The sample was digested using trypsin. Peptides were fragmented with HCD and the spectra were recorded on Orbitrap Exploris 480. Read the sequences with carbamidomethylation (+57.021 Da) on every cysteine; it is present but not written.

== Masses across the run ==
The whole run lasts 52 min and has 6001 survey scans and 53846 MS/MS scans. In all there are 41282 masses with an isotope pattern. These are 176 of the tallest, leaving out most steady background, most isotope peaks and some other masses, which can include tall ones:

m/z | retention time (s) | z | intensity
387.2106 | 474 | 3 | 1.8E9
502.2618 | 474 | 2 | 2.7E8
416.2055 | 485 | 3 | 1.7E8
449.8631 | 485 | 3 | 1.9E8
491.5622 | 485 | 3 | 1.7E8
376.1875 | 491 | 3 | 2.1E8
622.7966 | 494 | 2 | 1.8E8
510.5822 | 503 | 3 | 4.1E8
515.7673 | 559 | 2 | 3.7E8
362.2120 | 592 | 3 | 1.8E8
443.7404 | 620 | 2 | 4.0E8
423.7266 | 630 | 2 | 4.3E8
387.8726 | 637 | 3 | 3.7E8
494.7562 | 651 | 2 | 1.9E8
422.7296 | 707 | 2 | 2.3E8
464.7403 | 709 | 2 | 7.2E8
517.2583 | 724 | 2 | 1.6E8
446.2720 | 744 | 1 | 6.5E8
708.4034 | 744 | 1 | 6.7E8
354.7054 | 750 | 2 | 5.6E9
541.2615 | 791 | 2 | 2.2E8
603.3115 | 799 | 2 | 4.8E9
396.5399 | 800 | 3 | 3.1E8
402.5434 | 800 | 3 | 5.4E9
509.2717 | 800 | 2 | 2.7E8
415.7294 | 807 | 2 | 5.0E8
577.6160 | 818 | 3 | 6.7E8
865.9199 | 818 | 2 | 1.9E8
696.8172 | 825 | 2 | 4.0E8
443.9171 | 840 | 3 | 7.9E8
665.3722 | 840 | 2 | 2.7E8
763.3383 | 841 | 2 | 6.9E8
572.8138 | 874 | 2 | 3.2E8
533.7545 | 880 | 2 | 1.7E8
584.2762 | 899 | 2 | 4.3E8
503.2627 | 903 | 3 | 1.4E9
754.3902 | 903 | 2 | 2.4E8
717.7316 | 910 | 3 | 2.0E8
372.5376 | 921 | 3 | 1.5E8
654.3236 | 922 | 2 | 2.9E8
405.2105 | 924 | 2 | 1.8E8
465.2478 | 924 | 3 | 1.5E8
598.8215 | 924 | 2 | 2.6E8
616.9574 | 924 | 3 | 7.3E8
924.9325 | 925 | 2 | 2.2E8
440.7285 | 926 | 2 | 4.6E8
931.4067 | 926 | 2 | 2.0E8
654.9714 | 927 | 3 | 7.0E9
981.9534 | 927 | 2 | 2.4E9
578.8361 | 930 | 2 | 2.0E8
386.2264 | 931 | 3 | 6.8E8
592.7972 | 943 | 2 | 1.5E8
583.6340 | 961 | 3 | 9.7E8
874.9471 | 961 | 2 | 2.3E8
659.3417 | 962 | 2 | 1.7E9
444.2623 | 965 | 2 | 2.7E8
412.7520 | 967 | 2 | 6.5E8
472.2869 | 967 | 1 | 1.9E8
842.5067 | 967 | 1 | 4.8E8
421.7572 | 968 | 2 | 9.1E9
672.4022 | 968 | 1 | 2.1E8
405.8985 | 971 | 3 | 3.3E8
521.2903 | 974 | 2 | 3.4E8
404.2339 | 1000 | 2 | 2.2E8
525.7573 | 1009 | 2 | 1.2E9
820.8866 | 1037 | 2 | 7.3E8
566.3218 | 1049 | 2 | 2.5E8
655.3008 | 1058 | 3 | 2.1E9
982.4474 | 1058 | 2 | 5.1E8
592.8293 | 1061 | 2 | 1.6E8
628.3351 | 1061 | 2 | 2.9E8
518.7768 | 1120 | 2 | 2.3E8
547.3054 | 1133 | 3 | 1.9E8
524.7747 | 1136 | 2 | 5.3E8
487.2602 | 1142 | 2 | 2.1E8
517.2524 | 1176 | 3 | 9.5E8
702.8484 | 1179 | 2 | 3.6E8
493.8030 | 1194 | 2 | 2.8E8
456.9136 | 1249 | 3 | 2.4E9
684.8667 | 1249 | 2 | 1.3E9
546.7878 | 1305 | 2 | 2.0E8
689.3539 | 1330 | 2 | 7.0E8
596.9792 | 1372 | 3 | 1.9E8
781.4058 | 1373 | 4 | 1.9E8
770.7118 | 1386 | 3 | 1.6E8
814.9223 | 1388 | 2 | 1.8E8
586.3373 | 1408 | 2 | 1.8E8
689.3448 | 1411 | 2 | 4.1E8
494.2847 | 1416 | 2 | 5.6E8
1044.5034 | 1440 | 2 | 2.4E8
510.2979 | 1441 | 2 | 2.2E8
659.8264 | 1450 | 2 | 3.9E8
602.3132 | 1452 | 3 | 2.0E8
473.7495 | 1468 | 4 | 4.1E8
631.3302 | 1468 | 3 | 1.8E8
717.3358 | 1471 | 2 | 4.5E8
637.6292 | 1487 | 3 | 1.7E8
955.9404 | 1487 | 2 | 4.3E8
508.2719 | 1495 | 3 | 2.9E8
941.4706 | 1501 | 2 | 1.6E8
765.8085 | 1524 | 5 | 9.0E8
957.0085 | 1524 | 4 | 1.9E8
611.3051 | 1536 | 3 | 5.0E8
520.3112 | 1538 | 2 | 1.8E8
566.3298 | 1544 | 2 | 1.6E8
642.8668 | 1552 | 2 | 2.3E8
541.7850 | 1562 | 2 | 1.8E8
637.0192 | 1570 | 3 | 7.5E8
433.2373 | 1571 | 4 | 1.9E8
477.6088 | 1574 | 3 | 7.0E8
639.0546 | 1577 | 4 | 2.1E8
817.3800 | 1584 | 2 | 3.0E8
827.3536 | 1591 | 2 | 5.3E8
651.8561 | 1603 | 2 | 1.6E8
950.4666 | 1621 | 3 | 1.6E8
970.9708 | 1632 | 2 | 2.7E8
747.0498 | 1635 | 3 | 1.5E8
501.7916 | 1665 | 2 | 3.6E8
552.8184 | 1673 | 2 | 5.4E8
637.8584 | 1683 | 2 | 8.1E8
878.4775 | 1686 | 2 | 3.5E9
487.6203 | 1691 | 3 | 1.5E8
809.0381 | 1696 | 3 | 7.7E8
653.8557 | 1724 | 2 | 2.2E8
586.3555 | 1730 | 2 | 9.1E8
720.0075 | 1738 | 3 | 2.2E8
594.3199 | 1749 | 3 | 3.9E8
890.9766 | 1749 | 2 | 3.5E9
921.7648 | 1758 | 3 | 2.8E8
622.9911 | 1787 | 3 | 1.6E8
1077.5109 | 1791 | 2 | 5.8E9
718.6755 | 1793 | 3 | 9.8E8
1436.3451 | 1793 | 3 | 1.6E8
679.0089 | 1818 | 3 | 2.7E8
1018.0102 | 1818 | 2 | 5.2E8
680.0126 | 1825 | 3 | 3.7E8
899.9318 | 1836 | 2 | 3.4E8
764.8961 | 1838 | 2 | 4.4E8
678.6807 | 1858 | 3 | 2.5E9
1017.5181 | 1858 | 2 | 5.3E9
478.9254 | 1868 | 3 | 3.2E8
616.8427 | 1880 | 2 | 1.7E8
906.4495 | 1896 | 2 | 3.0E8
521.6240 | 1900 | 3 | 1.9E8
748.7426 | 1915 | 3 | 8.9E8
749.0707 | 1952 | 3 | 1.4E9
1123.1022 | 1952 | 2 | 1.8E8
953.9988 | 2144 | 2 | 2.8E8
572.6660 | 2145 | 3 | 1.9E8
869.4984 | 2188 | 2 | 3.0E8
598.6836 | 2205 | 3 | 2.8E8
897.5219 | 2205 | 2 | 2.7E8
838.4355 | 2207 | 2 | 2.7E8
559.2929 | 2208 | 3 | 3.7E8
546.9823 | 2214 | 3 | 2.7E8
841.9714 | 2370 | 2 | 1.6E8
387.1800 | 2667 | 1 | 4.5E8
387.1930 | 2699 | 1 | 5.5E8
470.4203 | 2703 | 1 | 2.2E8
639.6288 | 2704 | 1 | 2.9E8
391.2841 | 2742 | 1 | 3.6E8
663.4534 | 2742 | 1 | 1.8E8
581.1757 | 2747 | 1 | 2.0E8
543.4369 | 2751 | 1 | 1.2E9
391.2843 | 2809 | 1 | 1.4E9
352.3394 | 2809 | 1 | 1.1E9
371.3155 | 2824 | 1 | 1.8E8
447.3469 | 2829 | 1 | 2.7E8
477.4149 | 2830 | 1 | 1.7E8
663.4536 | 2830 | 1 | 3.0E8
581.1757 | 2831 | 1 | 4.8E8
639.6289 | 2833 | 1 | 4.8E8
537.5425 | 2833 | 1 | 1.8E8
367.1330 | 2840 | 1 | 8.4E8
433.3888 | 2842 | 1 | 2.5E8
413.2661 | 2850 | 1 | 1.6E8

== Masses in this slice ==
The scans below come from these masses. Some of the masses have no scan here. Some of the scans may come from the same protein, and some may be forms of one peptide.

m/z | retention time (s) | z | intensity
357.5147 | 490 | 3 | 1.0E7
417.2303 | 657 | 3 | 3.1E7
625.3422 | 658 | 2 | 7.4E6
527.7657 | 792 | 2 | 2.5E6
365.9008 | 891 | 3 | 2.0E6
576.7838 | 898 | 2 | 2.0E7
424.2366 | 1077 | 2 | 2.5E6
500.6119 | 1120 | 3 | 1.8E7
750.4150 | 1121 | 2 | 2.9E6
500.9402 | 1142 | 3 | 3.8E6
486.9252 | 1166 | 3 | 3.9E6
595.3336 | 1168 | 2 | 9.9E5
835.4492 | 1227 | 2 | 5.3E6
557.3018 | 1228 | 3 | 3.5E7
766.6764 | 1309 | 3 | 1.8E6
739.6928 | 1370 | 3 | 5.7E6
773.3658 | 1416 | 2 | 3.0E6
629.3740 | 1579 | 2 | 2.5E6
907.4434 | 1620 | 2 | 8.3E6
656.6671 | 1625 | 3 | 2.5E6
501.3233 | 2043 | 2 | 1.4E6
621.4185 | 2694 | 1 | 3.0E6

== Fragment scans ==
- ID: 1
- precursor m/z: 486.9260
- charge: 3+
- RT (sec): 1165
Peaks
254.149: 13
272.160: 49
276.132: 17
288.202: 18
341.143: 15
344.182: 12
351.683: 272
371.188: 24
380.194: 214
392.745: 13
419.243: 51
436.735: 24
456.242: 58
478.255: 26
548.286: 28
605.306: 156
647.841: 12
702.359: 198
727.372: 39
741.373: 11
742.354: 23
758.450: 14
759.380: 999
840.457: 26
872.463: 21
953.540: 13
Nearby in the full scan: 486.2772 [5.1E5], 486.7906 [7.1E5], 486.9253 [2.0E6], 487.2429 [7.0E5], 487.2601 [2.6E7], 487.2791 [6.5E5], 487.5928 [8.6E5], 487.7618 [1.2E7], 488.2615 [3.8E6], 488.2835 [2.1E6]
Sequences that fit:
1. FQTEIISDHIQK	good
Marked peaks: [(727.372, "y6"), (840.457, "y7"), (953.540, "y8"), (276.132, "b2"), (647.841, "y11-NH3++")]
Likely co-fragmented peptide: TLGPGEMLR/2 at m/z 487.26, with b3 272.160, y2 288.202, y3 419.243, y4 548.286, y5 605.306, y6 702.359, y7 759.380, y8 872.463

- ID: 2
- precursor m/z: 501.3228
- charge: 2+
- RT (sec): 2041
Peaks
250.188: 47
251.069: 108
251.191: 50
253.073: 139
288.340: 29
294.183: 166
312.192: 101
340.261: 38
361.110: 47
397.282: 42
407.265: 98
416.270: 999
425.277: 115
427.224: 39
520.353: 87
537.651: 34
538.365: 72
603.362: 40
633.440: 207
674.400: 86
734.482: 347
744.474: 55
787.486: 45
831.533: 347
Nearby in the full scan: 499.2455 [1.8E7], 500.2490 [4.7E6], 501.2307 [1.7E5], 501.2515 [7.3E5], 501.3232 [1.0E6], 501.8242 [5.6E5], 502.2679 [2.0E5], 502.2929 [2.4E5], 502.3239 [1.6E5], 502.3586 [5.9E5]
Sequences that fit:
1. GIPTLLLFK	firm
Marked peaks: [(294.183, "y2"), (407.265, "y3"), (520.353, "y4"), (633.440, "y5"), (734.482, "y6"), (831.533, "y7"), (416.270, "y7++"), (312.192, "int IPT"), (340.261, "int LLL"), (425.277, "int IPTL"), (538.365, "int PTLLL")]

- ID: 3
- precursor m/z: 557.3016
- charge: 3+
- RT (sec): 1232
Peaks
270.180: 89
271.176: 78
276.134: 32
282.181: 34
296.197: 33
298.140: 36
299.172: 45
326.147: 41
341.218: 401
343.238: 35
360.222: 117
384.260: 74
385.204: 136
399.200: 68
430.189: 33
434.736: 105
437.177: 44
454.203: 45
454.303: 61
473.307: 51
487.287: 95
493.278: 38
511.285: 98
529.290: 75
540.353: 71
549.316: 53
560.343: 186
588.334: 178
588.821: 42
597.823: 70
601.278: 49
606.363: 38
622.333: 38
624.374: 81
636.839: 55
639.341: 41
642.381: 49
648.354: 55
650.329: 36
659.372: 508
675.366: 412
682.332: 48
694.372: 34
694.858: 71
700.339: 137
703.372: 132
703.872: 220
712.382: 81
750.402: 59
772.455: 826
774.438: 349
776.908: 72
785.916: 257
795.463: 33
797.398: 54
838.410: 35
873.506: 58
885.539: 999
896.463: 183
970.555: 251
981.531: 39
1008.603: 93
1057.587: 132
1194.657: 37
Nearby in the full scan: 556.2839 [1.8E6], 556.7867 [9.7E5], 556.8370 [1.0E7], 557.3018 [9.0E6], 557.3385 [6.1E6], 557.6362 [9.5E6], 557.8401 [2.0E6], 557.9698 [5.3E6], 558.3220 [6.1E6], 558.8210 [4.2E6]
Sequences that fit:
1. VFQTHSPVVDSINVK	firm
Marked peaks: [(360.222, "y3"), (473.307, "y4"), (560.343, "y5"), (675.366, "y6"), (774.438, "y7"), (873.506, "y8"), (970.555, "y9"), (1057.587, "y10"), (529.290, "y10++"), (1194.657, "y11"), (597.823, "y11++"), (648.354, "y12++"), (712.382, "y13++"), (785.916, "y14++"), (700.339, "b6"), (797.398, "b7"), (399.200, "b7++"), (896.463, "b8"), (588.821, "y11-H2O++"), (639.341, "y12-H2O++"), (703.372, "y13-H2O++"), (703.872, "y13-NH3++"), (776.908, "y14-H2O++"), (682.332, "b6-H2O"), (296.197, "int PVV"), (326.147, "int THS"), (454.203, "int QTHS")]

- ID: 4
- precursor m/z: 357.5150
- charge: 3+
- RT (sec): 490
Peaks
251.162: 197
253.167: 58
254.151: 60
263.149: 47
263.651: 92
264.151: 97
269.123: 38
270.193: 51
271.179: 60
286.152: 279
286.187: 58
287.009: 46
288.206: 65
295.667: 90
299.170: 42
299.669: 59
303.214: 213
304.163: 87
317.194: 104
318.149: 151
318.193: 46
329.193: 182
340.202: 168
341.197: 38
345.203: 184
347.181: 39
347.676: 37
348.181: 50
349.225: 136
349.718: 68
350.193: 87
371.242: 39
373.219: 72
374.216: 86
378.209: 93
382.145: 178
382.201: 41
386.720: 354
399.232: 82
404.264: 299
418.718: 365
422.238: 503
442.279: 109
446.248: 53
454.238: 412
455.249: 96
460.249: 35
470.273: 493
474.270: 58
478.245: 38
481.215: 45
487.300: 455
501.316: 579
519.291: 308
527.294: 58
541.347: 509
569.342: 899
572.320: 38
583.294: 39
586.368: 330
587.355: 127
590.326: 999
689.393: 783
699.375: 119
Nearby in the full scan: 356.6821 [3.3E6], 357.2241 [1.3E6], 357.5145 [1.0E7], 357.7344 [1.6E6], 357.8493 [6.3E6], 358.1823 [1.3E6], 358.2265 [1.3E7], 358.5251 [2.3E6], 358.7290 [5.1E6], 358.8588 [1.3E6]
Sequences that fit:
1. YAM(+15.99)VADTKR	firm
Marked peaks: [(303.214, "y2"), (404.264, "y3"), (519.291, "y4"), (590.326, "y5"), (295.667, "y5++"), (689.393, "y6"), (345.203, "y6++"), (418.718, "y7++"), (454.238, "y8++"), (382.145, "b3"), (481.215, "b4"), (286.187, "y2-NH3"), (572.320, "y5-H2O"), (386.720, "y7-CH4SO++"), (422.238, "y8-CH4SO++"), (318.149, "int AM(+15.99)V")]

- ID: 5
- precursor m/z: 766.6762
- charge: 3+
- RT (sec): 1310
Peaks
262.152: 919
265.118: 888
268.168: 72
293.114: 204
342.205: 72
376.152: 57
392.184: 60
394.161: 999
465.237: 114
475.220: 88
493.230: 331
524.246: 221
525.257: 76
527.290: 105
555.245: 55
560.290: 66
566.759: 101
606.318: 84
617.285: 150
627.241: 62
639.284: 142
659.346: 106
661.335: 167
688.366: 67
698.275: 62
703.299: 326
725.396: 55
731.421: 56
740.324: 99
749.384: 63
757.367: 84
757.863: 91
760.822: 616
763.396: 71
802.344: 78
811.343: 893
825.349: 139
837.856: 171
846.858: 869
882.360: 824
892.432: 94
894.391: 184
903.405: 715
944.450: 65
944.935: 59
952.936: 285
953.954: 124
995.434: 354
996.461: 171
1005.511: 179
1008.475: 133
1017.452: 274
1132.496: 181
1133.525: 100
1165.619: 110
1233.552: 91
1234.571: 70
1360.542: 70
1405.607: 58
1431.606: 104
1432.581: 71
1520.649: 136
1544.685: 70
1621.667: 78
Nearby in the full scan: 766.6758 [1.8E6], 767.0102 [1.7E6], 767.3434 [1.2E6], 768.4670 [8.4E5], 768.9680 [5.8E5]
Sequences that fit:
1. TYEVLATN(+0.98)GDTHLGGEDFDSR	firm
Marked peaks: [(262.152, "y2"), (524.246, "y4"), (639.284, "y5"), (825.349, "y7"), (882.360, "y8"), (995.434, "y9"), (1132.496, "y10"), (566.759, "y10++"), (1233.552, "y11"), (617.285, "y11++"), (1405.607, "y13"), (703.299, "y13++"), (1520.649, "y14"), (760.822, "y14++"), (1621.667, "y15"), (811.343, "y15++"), (846.858, "y16++"), (903.405, "y17++"), (952.936, "y18++"), (1017.452, "y19++"), (265.118, "b2"), (394.161, "b3"), (493.230, "b4"), (606.318, "b5"), (802.344, "y15-H2O++"), (837.856, "y16-H2O++"), (894.391, "y17-H2O++"), (376.152, "b3-H2O"), (475.220, "b4-H2O"), (659.346, "b6-H2O"), (465.237, "a4"), (293.114, "int YE"), (342.205, "int EVL"), (392.184, "int YEV")]

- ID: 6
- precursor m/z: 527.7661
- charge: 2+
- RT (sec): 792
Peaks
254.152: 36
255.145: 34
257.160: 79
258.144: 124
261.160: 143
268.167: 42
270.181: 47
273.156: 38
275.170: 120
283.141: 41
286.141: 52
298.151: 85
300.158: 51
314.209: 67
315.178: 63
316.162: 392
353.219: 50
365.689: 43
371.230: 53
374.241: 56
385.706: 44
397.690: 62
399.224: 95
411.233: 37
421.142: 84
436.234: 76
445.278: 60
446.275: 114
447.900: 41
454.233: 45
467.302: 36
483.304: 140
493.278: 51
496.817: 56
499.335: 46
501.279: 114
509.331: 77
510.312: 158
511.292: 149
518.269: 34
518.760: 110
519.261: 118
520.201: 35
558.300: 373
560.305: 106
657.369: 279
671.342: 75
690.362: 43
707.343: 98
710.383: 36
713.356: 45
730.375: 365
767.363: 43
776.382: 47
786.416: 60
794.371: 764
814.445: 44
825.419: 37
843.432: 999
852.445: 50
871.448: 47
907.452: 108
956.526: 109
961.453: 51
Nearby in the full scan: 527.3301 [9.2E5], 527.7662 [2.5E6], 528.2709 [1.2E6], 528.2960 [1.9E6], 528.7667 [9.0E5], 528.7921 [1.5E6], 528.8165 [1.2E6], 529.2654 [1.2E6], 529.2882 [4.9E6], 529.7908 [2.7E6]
Sequences that fit:
1. FLSM(+15.99)DAVQK	firm
Marked peaks: [(275.170, "y2"), (374.241, "y3"), (445.278, "y4"), (560.305, "y5"), (707.343, "y6"), (794.371, "y7"), (397.690, "y7++"), (907.452, "y8"), (454.233, "y8++"), (261.160, "b2"), (257.160, "y2-H2O"), (258.144, "y2-NH3"), (730.375, "y7-CH4SO"), (365.689, "y7-CH4SO++"), (518.760, "precursor-H2O++"), (286.141, "int DAV"), (421.142, "int SM(+15.99)DA"), (519.261, "precursor-H2O++ isotope")]

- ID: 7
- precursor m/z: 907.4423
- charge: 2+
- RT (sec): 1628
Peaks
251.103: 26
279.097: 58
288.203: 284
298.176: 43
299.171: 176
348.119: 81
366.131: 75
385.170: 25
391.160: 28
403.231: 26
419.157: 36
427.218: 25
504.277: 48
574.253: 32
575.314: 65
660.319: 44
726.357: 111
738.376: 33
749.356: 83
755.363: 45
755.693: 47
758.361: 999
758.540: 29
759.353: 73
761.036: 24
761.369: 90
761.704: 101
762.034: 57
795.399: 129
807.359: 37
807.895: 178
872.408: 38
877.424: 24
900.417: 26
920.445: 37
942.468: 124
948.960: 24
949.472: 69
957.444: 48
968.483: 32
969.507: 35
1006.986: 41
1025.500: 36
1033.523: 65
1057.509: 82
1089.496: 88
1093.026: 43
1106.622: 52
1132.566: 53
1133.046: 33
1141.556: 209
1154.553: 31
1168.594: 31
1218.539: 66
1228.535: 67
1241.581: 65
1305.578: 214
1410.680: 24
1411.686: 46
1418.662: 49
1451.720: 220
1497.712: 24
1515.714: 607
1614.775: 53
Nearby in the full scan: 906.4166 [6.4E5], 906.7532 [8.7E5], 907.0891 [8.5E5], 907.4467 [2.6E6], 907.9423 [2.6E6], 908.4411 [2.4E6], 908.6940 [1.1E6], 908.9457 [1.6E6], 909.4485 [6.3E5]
Sequences that fit:
1. AQVPLSEM(+15.99)FGYATDLR	firm
Marked peaks: [(288.203, "y2"), (403.231, "y3"), (504.277, "y4"), (575.314, "y5"), (738.376, "y6"), (795.399, "y7"), (942.468, "y8"), (1089.496, "y9"), (1218.539, "y10"), (1305.578, "y11"), (1418.662, "y12"), (1515.714, "y13"), (758.361, "y13++"), (1614.775, "y14"), (807.895, "y14++"), (299.171, "b3"), (1025.500, "y9-CH4SO"), (1154.553, "y10-CH4SO"), (1241.581, "y11-CH4SO"), (1451.720, "y13-CH4SO"), (1497.712, "y13-H2O"), (726.357, "y13-CH4SO++"), (749.356, "y13-H2O++"), (298.176, "int PLS"), (427.218, "int PLSE"), (574.253, "int PLSEM(+15.99)")]
Likely co-fragmented peptide: YGGEEFVIIM(+15.99)PETDAK/2 at m/z 907.93, with y6 660.319, y7 807.359, y8 920.445, y9 1033.523

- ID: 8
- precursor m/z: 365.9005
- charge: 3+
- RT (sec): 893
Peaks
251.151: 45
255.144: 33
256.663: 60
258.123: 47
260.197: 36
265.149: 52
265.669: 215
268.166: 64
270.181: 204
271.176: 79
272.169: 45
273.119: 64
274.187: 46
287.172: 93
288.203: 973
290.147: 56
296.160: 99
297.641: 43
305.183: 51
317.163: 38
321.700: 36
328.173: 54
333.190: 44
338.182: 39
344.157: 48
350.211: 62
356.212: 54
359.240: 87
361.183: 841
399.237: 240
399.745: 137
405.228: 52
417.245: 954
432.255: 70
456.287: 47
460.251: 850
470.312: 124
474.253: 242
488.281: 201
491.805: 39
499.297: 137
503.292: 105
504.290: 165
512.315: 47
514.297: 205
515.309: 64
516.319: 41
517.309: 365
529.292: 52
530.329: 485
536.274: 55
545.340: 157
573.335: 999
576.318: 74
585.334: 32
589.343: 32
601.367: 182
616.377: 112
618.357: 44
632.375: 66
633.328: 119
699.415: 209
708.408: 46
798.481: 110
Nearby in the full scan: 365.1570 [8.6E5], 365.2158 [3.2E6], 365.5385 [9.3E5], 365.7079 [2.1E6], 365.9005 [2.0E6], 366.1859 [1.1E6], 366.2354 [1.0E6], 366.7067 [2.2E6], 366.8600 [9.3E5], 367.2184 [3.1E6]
Sequences that fit:
1. LAIVGKPNVGK	firm
Marked peaks: [(417.245, "y4"), (514.297, "y5"), (321.700, "y6++"), (699.415, "y7"), (350.211, "y7++"), (798.481, "y8"), (399.745, "y8++"), (456.287, "y9++"), (491.805, "y10++"), (399.237, "y4-H2O")]

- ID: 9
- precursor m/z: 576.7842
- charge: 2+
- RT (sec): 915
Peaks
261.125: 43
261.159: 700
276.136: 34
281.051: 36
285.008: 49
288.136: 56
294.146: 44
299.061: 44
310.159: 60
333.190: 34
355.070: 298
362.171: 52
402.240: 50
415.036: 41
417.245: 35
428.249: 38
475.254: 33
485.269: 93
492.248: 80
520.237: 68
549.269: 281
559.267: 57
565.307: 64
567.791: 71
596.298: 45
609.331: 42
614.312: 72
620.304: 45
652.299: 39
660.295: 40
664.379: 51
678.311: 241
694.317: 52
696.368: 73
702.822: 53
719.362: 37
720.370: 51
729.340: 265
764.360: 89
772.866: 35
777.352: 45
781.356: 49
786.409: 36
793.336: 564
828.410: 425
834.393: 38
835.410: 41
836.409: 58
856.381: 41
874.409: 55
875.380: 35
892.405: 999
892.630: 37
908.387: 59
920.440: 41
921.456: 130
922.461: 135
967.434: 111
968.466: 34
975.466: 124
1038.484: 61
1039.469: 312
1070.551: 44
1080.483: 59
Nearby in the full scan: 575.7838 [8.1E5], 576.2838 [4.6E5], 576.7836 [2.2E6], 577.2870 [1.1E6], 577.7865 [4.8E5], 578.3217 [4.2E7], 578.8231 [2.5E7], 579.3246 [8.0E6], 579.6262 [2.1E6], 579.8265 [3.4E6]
Sequences that fit:
1. IFVDEGPTM(+15.99)K	firm
Marked peaks: [(294.146, "y2"), (492.248, "y4"), (549.269, "y5"), (678.311, "y6"), (793.336, "y7"), (892.405, "y8"), (1039.469, "y9"), (520.237, "y9++"), (261.159, "b2"), (475.254, "b4"), (276.136, "y2-H2O"), (428.249, "y4-CH4SO"), (485.269, "y5-CH4SO"), (614.312, "y6-CH4SO"), (660.295, "y6-H2O"), (729.340, "y7-CH4SO"), (828.410, "y8-CH4SO"), (875.380, "y8-NH3"), (362.171, "int FVD")]

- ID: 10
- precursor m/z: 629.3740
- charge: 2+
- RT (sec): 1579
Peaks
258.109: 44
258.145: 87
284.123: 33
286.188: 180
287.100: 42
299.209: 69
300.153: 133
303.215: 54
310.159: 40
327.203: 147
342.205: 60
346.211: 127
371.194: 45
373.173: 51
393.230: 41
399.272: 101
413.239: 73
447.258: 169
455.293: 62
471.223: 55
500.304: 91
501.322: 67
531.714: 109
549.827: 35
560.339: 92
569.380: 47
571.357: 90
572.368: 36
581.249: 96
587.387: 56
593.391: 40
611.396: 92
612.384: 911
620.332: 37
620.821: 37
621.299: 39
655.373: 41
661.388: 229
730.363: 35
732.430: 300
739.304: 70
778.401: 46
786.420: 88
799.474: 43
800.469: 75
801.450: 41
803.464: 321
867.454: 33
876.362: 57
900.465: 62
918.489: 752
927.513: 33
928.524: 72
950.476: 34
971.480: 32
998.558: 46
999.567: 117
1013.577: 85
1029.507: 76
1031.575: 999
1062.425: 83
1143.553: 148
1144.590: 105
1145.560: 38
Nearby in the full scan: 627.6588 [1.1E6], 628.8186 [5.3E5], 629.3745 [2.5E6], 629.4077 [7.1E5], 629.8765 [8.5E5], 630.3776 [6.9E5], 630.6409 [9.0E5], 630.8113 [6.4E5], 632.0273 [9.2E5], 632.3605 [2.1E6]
Sequences that fit:
1. LIIDAATLTGAAK	firm
Marked peaks: [(346.211, "y4"), (447.258, "y5"), (560.339, "y6"), (661.388, "y7"), (732.430, "y8"), (803.464, "y9"), (918.489, "y10"), (1031.575, "y11"), (455.293, "b4"), (393.230, "y9-H2O++"), (900.465, "y10-H2O"), (1013.577, "y11-H2O"), (258.109, "int DAA"), (300.153, "int IDA"), (342.205, "int IID"), (371.194, "int IDAA"), (413.239, "int IIDA")]

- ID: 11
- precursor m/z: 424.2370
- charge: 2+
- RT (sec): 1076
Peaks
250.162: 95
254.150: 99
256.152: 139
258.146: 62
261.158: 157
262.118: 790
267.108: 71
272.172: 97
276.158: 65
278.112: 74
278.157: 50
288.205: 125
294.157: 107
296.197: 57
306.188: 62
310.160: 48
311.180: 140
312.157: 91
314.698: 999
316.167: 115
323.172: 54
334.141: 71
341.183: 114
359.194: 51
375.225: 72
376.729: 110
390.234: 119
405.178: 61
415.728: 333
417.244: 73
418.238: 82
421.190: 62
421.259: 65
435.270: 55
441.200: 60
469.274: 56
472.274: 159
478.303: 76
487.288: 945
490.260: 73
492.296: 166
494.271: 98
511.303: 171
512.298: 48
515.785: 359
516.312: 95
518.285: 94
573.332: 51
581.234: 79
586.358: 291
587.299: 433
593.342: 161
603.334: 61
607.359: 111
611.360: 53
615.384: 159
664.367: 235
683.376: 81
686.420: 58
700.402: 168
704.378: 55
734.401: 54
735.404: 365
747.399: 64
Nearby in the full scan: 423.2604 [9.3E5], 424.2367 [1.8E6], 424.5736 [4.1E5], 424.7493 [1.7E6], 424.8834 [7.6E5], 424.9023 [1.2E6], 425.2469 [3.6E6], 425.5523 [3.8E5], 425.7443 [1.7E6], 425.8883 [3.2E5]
Sequences that fit:
1. FNVPGVSK	firm
Marked peaks: [(390.234, "y4"), (487.288, "y5"), (586.358, "y6"), (700.402, "y7"), (262.118, "b2"), (469.274, "y5-H2O"), (683.376, "y7-NH3"), (415.728, "precursor-NH3++"), (254.150, "int VPG"), (341.183, "int PGVS")]

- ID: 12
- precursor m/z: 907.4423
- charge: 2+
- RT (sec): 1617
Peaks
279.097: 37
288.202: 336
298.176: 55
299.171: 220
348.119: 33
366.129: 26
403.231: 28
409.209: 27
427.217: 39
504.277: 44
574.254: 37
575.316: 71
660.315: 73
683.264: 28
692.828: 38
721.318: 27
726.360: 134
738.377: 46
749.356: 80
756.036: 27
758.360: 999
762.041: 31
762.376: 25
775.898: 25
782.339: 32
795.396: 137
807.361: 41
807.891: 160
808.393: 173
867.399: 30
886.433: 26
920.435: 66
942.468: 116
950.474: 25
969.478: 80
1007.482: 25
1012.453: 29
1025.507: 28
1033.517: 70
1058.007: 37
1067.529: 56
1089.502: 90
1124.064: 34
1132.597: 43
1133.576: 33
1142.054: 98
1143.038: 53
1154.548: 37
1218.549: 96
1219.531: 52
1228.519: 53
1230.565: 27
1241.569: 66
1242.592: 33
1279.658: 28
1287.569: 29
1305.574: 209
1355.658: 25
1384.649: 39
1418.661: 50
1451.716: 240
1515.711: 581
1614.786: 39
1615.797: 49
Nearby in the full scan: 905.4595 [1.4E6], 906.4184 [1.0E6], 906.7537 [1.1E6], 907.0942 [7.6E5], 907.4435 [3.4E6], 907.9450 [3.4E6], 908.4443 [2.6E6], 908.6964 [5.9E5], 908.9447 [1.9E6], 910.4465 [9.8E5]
Same precursor as scan 7 and at about the same time. Recurring here: that scan's y9, y10, y11, y12, y13, y13++, y14 and y14++.
Sequences that fit:
1. AQVPLSEM(+15.99)FGYATDLR	firm
Marked peaks: [(288.202, "y2"), (403.231, "y3"), (504.277, "y4"), (575.316, "y5"), (738.377, "y6"), (795.396, "y7"), (942.468, "y8"), (1089.502, "y9"), (1218.549, "y10"), (1305.574, "y11"), (1418.661, "y12"), (1515.711, "y13"), (758.360, "y13++"), (1614.786, "y14"), (807.891, "y14++"), (299.171, "b3"), (1025.507, "y9-CH4SO"), (1154.548, "y10-CH4SO"), (1287.569, "y11-H2O"), (1451.716, "y13-CH4SO"), (726.360, "y13-CH4SO++"), (749.356, "y13-H2O++"), (775.898, "y14-CH4SO++"), (298.176, "int PLS"), (427.217, "int PLSE"), (574.254, "int PLSEM(+15.99)"), (721.318, "int PLSEM(+15.99)F"), (808.393, "y14++ isotope"), (1615.797, "y14 isotope")]
Likely co-fragmented peptide: YGGEEFVIIM(+15.99)PETDAK/2 at m/z 907.93, with y6 660.315, b6 683.264, b7 782.339, y8 920.435, y9 1033.517, y10 1132.597, y11 1279.658

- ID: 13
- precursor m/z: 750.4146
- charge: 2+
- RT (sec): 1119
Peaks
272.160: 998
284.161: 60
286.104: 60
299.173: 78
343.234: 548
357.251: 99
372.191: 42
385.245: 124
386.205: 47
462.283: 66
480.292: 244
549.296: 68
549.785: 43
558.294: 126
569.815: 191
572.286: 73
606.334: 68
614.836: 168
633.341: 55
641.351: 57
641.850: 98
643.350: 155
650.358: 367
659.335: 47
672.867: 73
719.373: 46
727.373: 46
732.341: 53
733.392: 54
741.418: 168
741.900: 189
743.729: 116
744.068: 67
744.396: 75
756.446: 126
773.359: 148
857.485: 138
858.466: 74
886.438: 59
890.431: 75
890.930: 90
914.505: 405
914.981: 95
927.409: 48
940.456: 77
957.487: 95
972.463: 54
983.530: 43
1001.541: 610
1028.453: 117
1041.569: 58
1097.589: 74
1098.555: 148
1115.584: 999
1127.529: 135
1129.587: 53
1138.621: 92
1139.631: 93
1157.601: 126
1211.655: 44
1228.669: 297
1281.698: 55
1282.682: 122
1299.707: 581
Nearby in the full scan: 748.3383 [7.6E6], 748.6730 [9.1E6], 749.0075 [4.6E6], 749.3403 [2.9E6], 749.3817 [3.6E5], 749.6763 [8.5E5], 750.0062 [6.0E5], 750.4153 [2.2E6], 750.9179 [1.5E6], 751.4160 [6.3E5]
Sequences that fit:
1. TVALNSGTLYHPVK	firm
Marked peaks: [(343.234, "y3"), (480.292, "y4"), (756.446, "y6"), (914.505, "y8"), (1001.541, "y9"), (1115.584, "y10"), (558.294, "y10++"), (1228.669, "y11"), (614.836, "y11++"), (1299.707, "y12"), (650.358, "y12++"), (272.160, "b3"), (385.245, "b4"), (643.350, "b7"), (744.396, "b8"), (857.485, "b9"), (1157.601, "b11"), (462.283, "y4-H2O"), (983.530, "y9-H2O"), (1097.589, "y10-H2O"), (1098.555, "y10-NH3"), (549.296, "y10-H2O++"), (549.785, "y10-NH3++"), (1211.655, "y11-NH3"), (606.334, "y11-NH3++"), (1281.698, "y12-H2O"), (1282.682, "y12-NH3"), (641.351, "y12-H2O++"), (641.850, "y12-NH3++"), (727.373, "b8-NH3"), (357.251, "a4"), (741.418, "precursor-H2O++"), (741.900, "precursor-NH3++"), (299.173, "int ALN"), (386.205, "int ALNS")]

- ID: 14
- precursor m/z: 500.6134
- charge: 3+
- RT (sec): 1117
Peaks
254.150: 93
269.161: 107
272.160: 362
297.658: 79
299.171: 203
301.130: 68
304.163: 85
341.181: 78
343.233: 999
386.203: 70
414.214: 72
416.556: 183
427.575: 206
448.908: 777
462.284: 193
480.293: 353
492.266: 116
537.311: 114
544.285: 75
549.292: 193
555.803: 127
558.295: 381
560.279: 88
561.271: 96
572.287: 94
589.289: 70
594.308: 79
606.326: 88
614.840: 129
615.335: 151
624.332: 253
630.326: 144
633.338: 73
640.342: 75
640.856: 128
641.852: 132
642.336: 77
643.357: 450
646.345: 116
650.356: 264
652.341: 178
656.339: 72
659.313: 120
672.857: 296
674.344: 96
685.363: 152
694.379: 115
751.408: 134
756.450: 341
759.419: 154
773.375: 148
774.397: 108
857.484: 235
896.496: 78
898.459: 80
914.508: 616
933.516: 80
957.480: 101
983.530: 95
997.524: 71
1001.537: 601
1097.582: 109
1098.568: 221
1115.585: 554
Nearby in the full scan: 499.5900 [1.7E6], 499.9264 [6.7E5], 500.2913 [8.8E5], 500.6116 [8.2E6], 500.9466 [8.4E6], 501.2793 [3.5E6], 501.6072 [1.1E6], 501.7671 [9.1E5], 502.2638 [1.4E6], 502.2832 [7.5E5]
The same neutral mass as scan 13, in a different charge state and at about the same time. Recurring here: scan 13's y4, y6, y8, y9, y10, y10++, y11++ and y12++.
Sequences that fit:
1. TVALNSGTLYHPVK	firm
Marked peaks: [(343.233, "y3"), (480.293, "y4"), (643.357, "y5"), (756.450, "y6"), (914.508, "y8"), (1001.537, "y9"), (1115.585, "y10"), (558.295, "y10++"), (614.840, "y11++"), (650.356, "y12++"), (272.160, "b3"), (857.484, "b9"), (462.284, "y4-H2O"), (896.496, "y8-H2O"), (983.530, "y9-H2O"), (492.266, "y9-H2O++"), (1097.582, "y10-H2O"), (1098.568, "y10-NH3"), (549.292, "y10-H2O++"), (606.326, "y11-NH3++"), (254.150, "b3-H2O"), (299.171, "int ALN"), (301.130, "int YH"), (386.203, "int ALNS"), (414.214, "int LYH")]

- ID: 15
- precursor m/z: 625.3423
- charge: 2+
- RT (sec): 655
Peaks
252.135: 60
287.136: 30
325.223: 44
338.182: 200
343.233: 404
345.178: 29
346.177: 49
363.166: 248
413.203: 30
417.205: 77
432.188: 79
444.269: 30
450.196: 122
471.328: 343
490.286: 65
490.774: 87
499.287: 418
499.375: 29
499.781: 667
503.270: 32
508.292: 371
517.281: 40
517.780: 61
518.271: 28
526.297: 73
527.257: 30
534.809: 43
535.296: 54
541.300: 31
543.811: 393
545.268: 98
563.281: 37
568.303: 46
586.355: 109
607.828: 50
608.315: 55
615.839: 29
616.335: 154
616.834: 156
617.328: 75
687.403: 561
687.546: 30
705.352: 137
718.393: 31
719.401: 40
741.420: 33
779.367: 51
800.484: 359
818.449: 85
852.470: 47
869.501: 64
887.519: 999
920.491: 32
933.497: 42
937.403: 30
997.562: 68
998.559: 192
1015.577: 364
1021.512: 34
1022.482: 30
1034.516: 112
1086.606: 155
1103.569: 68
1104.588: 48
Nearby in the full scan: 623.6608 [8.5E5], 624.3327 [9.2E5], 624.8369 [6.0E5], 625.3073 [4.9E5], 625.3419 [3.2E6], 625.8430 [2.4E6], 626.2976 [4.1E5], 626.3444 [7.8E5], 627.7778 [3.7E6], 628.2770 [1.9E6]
Sequences that fit:
1. YAQSLTDKPVK	firm
Marked peaks: [(343.233, "y3"), (471.328, "y4"), (586.355, "y5"), (687.403, "y6"), (800.484, "y7"), (887.519, "y8"), (1015.577, "y9"), (508.292, "y9++"), (1086.606, "y10"), (543.811, "y10++"), (363.166, "b3"), (450.196, "b4"), (563.281, "b5"), (1103.569, "b10"), (325.223, "y3-H2O"), (869.501, "y8-H2O"), (997.562, "y9-H2O"), (998.559, "y9-NH3"), (499.287, "y9-H2O++"), (499.781, "y9-NH3++"), (534.809, "y10-H2O++"), (535.296, "y10-NH3++"), (432.188, "b4-H2O"), (545.268, "b5-H2O"), (616.335, "precursor-H2O++"), (616.834, "precursor-NH3++"), (287.136, "int AQS"), (345.178, "int TDK")]

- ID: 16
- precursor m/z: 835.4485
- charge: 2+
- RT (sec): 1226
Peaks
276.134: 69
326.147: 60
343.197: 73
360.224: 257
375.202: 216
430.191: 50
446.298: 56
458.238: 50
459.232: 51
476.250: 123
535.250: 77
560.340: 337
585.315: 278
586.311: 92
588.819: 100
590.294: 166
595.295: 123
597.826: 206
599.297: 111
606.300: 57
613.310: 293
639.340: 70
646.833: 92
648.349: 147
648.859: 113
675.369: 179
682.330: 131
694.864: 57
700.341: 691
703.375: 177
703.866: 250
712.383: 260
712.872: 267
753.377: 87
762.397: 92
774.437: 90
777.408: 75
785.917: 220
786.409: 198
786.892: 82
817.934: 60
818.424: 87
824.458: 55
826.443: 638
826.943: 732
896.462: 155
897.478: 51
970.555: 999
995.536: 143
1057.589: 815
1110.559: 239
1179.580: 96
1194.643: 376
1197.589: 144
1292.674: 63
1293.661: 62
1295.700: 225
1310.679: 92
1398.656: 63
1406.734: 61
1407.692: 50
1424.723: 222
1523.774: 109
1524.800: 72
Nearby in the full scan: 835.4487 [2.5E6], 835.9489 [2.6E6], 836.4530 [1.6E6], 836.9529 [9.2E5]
The same neutral mass as scan 3, in a different charge state and at about the same time. Shared peaks include that scan's y7, y9, y10, y11, y11++, y12++, y13++ and y14++.
Sequences that fit:
1. VFQTHSPVVDSINVK	firm
Marked peaks: [(360.224, "y3"), (560.340, "y5"), (675.369, "y6"), (774.437, "y7"), (970.555, "y9"), (1057.589, "y10"), (1194.643, "y11"), (597.826, "y11++"), (1295.700, "y12"), (648.349, "y12++"), (712.383, "y13++"), (785.917, "y14++"), (375.202, "b3"), (476.250, "b4"), (613.310, "b5"), (700.341, "b6"), (896.462, "b8"), (995.536, "b9"), (1110.559, "b10"), (1197.589, "b11"), (599.297, "b11++"), (1310.679, "b12"), (1424.723, "b13"), (712.872, "b13++"), (1523.774, "b14"), (762.397, "b14++"), (343.197, "y3-NH3"), (588.819, "y11-H2O++"), (639.340, "y12-H2O++"), (703.375, "y13-H2O++"), (777.408, "y14-NH3++"), (458.238, "b4-H2O"), (595.295, "b5-H2O"), (682.330, "b6-H2O"), (1179.580, "b11-H2O"), (590.294, "b11-H2O++"), (1292.674, "b12-H2O"), (1293.661, "b12-NH3"), (646.833, "b12-H2O++"), (1407.692, "b13-NH3"), (703.866, "b13-H2O++"), (585.315, "a5"), (826.443, "precursor-H2O++"), (826.943, "precursor-NH3++"), (276.134, "int FQ"), (326.147, "int THS"), (430.191, "int DSIN")]

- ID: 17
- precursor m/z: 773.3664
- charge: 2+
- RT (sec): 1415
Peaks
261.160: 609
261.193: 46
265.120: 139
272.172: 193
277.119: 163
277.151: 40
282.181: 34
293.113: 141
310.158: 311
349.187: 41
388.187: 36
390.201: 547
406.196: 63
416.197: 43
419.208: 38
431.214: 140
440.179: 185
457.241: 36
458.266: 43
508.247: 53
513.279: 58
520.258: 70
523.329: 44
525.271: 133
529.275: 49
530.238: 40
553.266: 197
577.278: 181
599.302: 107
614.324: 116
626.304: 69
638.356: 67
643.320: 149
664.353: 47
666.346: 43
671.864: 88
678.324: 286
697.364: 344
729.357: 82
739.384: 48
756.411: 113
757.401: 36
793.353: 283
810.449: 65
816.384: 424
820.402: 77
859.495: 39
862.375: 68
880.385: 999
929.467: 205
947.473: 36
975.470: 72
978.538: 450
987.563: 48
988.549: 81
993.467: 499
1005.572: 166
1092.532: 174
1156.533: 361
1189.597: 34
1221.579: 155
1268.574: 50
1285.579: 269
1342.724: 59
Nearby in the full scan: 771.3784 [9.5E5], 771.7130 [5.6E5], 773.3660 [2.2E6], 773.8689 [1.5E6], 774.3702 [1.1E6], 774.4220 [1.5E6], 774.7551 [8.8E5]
Sequences that fit:
1. LFEYLSDTGTM(+15.99)PR	firm
Marked peaks: [(272.172, "y2"), (419.208, "y3"), (520.258, "y4"), (577.278, "y5"), (678.324, "y6"), (793.353, "y7"), (880.385, "y8"), (993.467, "y9"), (1156.533, "y10"), (1285.579, "y11"), (261.160, "b2"), (390.201, "b3"), (553.266, "b4"), (666.346, "b5"), (513.279, "y5-CH4SO"), (614.324, "y6-CH4SO"), (729.357, "y7-CH4SO"), (816.384, "y8-CH4SO"), (862.375, "y8-H2O"), (929.467, "y9-CH4SO"), (1092.532, "y10-CH4SO"), (1221.579, "y11-CH4SO"), (525.271, "a4"), (638.356, "a5"), (265.120, "int EY-CO"), (277.119, "int FE"), (293.113, "int EY"), (388.187, "int EYL-H2O"), (406.196, "int EYL")]

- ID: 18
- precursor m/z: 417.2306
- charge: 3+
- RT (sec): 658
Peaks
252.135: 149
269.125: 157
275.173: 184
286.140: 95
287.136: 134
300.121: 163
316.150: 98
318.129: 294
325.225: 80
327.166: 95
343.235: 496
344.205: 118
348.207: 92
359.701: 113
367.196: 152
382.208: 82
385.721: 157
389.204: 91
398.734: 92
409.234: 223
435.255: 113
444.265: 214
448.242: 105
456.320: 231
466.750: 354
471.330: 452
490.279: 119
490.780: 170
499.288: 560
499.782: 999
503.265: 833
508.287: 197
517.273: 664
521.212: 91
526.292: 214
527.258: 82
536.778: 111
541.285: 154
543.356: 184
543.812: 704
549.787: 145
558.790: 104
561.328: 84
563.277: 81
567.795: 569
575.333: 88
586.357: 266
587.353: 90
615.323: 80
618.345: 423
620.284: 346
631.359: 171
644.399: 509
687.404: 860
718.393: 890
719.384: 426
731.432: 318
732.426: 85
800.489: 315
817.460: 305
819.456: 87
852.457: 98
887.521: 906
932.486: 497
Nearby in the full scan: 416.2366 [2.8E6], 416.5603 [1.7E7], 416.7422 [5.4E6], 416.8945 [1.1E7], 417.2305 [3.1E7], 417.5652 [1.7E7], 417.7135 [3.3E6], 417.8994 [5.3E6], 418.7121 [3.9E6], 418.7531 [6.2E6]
Same neutral mass as scan 15, at another charge and at about the same time. Shared peaks include that scan's b5, y3, y4, y5, y6, y7, y8 and y10++.
Sequences that fit:
1. YAQSLTDKPVK	firm
Marked peaks: [(343.235, "y3"), (471.330, "y4"), (586.357, "y5"), (687.404, "y6"), (344.205, "y6++"), (800.489, "y7"), (887.521, "y8"), (444.265, "y8++"), (543.812, "y10++"), (563.277, "b5"), (325.225, "y3-H2O"), (435.255, "y8-H2O++"), (499.288, "y9-H2O++"), (499.782, "y9-NH3++"), (269.125, "int AQS-H2O"), (287.136, "int AQS")]

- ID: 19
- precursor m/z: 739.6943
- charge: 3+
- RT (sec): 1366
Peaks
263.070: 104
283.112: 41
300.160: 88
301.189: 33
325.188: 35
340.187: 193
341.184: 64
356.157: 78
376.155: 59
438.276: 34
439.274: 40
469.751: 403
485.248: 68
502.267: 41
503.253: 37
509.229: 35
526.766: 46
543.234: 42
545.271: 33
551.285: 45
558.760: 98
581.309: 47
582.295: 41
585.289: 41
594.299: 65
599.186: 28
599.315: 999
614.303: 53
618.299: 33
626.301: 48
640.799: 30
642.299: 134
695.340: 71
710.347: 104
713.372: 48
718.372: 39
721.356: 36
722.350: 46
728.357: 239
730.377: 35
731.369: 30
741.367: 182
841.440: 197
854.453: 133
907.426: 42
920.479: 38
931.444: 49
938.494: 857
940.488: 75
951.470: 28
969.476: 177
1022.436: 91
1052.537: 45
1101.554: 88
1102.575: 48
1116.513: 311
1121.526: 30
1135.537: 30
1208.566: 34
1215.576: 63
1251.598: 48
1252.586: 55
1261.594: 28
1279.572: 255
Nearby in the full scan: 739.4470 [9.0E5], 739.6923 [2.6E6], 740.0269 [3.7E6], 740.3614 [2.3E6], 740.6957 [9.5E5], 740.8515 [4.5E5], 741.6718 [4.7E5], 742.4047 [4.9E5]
Sequences that fit:
1. GQFGH(+15.99)VVIDM(+15.99)YPLEPGSNPK	fair
Marked peaks: [(502.267, "y5"), (599.315, "y6"), (300.160, "y6++"), (728.357, "y7"), (841.440, "y8"), (938.494, "y9"), (469.751, "y9++"), (1101.554, "y10"), (551.285, "y10++"), (543.234, "b5"), (642.299, "b6"), (741.367, "b7"), (854.453, "b8"), (969.476, "b9"), (1116.513, "b10"), (558.760, "b10++"), (1279.572, "b11"), (341.184, "y3-NH3"), (581.309, "y6-H2O"), (710.347, "y7-H2O"), (920.479, "y9-H2O"), (951.470, "b9-H2O"), (1215.576, "b11-CH4SO"), (614.303, "a6"), (713.372, "a7"), (263.070, "int DM(+15.99)"), (340.187, "int PLE"), (356.157, "int PGSN"), (376.155, "int IDM(+15.99)"), (503.253, "int YPLE")]

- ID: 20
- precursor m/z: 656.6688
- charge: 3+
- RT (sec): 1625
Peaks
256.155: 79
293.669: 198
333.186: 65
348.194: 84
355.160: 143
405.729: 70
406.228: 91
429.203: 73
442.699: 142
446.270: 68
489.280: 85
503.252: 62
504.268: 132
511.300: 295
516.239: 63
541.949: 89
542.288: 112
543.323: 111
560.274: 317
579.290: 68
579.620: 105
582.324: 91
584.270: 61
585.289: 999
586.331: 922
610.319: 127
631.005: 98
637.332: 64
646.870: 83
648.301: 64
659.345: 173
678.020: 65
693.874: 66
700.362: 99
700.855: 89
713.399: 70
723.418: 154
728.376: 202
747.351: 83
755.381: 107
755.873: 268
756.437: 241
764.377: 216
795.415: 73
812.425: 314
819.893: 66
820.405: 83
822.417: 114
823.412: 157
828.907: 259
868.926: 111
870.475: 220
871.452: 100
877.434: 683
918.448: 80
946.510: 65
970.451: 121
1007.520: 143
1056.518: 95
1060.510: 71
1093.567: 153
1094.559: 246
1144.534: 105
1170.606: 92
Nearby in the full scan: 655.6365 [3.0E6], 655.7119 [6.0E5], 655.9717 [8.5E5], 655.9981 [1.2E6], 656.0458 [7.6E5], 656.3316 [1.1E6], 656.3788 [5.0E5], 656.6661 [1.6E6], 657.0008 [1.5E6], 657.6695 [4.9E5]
Sequences that fit:
1. LTPEQTQYHFLSGFTAK	firm
Marked peaks: [(610.319, "y6"), (723.418, "y7"), (870.475, "y8"), (1007.520, "y9"), (504.268, "y9++"), (1170.606, "y10"), (700.362, "y12++"), (764.377, "y13++"), (828.907, "y14++"), (877.434, "y15++"), (585.289, "y15+++"), (755.381, "y13-H2O++"), (755.873, "y13-NH3++"), (819.893, "y14-H2O++"), (820.405, "y14-NH3++"), (868.926, "y15-NH3++"), (348.194, "int FLS"), (355.160, "int PEQ"), (584.270, "int PEQTQ")]

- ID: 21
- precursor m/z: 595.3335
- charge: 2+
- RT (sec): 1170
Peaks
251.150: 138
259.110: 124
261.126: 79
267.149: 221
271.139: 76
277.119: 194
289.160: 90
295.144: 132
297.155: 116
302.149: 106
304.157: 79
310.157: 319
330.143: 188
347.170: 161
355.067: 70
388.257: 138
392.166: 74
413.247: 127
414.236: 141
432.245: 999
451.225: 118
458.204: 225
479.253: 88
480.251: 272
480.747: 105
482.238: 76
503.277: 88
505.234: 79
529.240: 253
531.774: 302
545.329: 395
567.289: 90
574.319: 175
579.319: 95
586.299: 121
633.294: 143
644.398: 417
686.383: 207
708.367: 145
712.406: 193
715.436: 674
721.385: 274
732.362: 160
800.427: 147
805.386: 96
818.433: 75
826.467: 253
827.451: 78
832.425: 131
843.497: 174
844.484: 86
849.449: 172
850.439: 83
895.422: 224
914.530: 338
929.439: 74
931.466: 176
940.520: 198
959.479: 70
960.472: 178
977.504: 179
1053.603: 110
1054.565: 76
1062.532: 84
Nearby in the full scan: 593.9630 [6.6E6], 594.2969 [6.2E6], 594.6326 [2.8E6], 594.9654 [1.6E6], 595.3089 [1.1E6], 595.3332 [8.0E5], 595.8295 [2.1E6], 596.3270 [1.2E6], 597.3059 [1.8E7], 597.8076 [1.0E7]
Sequences that fit:
1. LVQQFADAGIK	firm
Marked peaks: [(388.257, "y4"), (503.277, "y5"), (574.319, "y6"), (721.385, "y7"), (849.449, "y8"), (977.504, "y9"), (832.425, "y8-NH3"), (959.479, "y9-H2O"), (960.472, "y9-NH3"), (480.251, "y9-H2O++"), (480.747, "y9-NH3++")]
Likely co-fragmented peptide: FFYVQTDGGR/2 at m/z 595.28, with y3 289.160, b2 295.144, b3 458.204, y5 505.234, y6 633.294, y7 732.362, y8 895.422

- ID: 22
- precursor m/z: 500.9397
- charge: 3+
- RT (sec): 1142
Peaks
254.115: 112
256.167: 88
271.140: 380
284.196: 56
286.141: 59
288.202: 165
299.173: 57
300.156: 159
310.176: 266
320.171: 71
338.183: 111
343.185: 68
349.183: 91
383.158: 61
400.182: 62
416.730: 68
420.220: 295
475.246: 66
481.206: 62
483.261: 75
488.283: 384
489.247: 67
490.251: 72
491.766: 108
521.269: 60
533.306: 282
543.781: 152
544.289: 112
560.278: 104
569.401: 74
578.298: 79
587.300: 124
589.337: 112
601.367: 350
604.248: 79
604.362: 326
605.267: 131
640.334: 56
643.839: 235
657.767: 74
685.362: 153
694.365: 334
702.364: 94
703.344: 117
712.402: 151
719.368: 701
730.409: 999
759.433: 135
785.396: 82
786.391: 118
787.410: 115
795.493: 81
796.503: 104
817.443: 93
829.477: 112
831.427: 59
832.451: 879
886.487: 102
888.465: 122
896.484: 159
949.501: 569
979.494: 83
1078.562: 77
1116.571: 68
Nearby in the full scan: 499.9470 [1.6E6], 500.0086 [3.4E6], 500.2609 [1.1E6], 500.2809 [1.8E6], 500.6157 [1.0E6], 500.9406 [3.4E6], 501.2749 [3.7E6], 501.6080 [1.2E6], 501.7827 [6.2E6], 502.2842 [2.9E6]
Sequences that fit:
1. LTLSHPDNTLVYK	firm
Marked peaks: [(310.176, "y2"), (949.501, "y8"), (475.246, "y8++"), (543.781, "y9++"), (587.300, "y10++"), (643.839, "y11++"), (694.365, "y12++"), (979.494, "b9"), (490.251, "b9++"), (578.298, "y10-H2O++"), (685.362, "y12-H2O++")]
Likely co-fragmented peptide: AVLDALASSR/2 at m/z 501.78, with b3 284.196, y3 349.183, y4 420.220, y5 533.306, y7 719.368, y8 832.451

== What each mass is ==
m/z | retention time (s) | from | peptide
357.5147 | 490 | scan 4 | YAM(+15.99)VADTKR
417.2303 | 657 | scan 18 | YAQSLTDKPVK
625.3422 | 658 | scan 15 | YAQSLTDKPVK
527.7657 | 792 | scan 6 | FLSM(+15.99)DAVQK
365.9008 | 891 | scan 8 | LAIVGKPNVGK
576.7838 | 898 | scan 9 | IFVDEGPTM(+15.99)K
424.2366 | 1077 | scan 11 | FNVPGVSK
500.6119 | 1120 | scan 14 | TVALNSGTLYHPVK
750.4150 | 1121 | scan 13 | TVALNSGTLYHPVK
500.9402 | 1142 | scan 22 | LTLSHPDNTLVYK
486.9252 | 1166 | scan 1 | FQTEIISDHIQK
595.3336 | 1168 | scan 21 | LVQQFADAGIK
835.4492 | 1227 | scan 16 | VFQTHSPVVDSINVK
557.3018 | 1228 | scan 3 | VFQTHSPVVDSINVK
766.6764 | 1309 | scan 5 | TYEVLATN(+0.98)GDTHLGGEDFDSR
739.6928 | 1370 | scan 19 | GQFGH(+15.99)VVIDM(+15.99)YPLEPGSNPK (uncertain)
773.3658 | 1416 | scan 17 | LFEYLSDTGTM(+15.99)PR
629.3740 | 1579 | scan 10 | LIIDAATLTGAAK
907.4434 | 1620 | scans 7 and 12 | AQVPLSEM(+15.99)FGYATDLR
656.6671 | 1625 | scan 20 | LTPEQTQYHFLSGFTAK
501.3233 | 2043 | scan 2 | GIPTLLLFK
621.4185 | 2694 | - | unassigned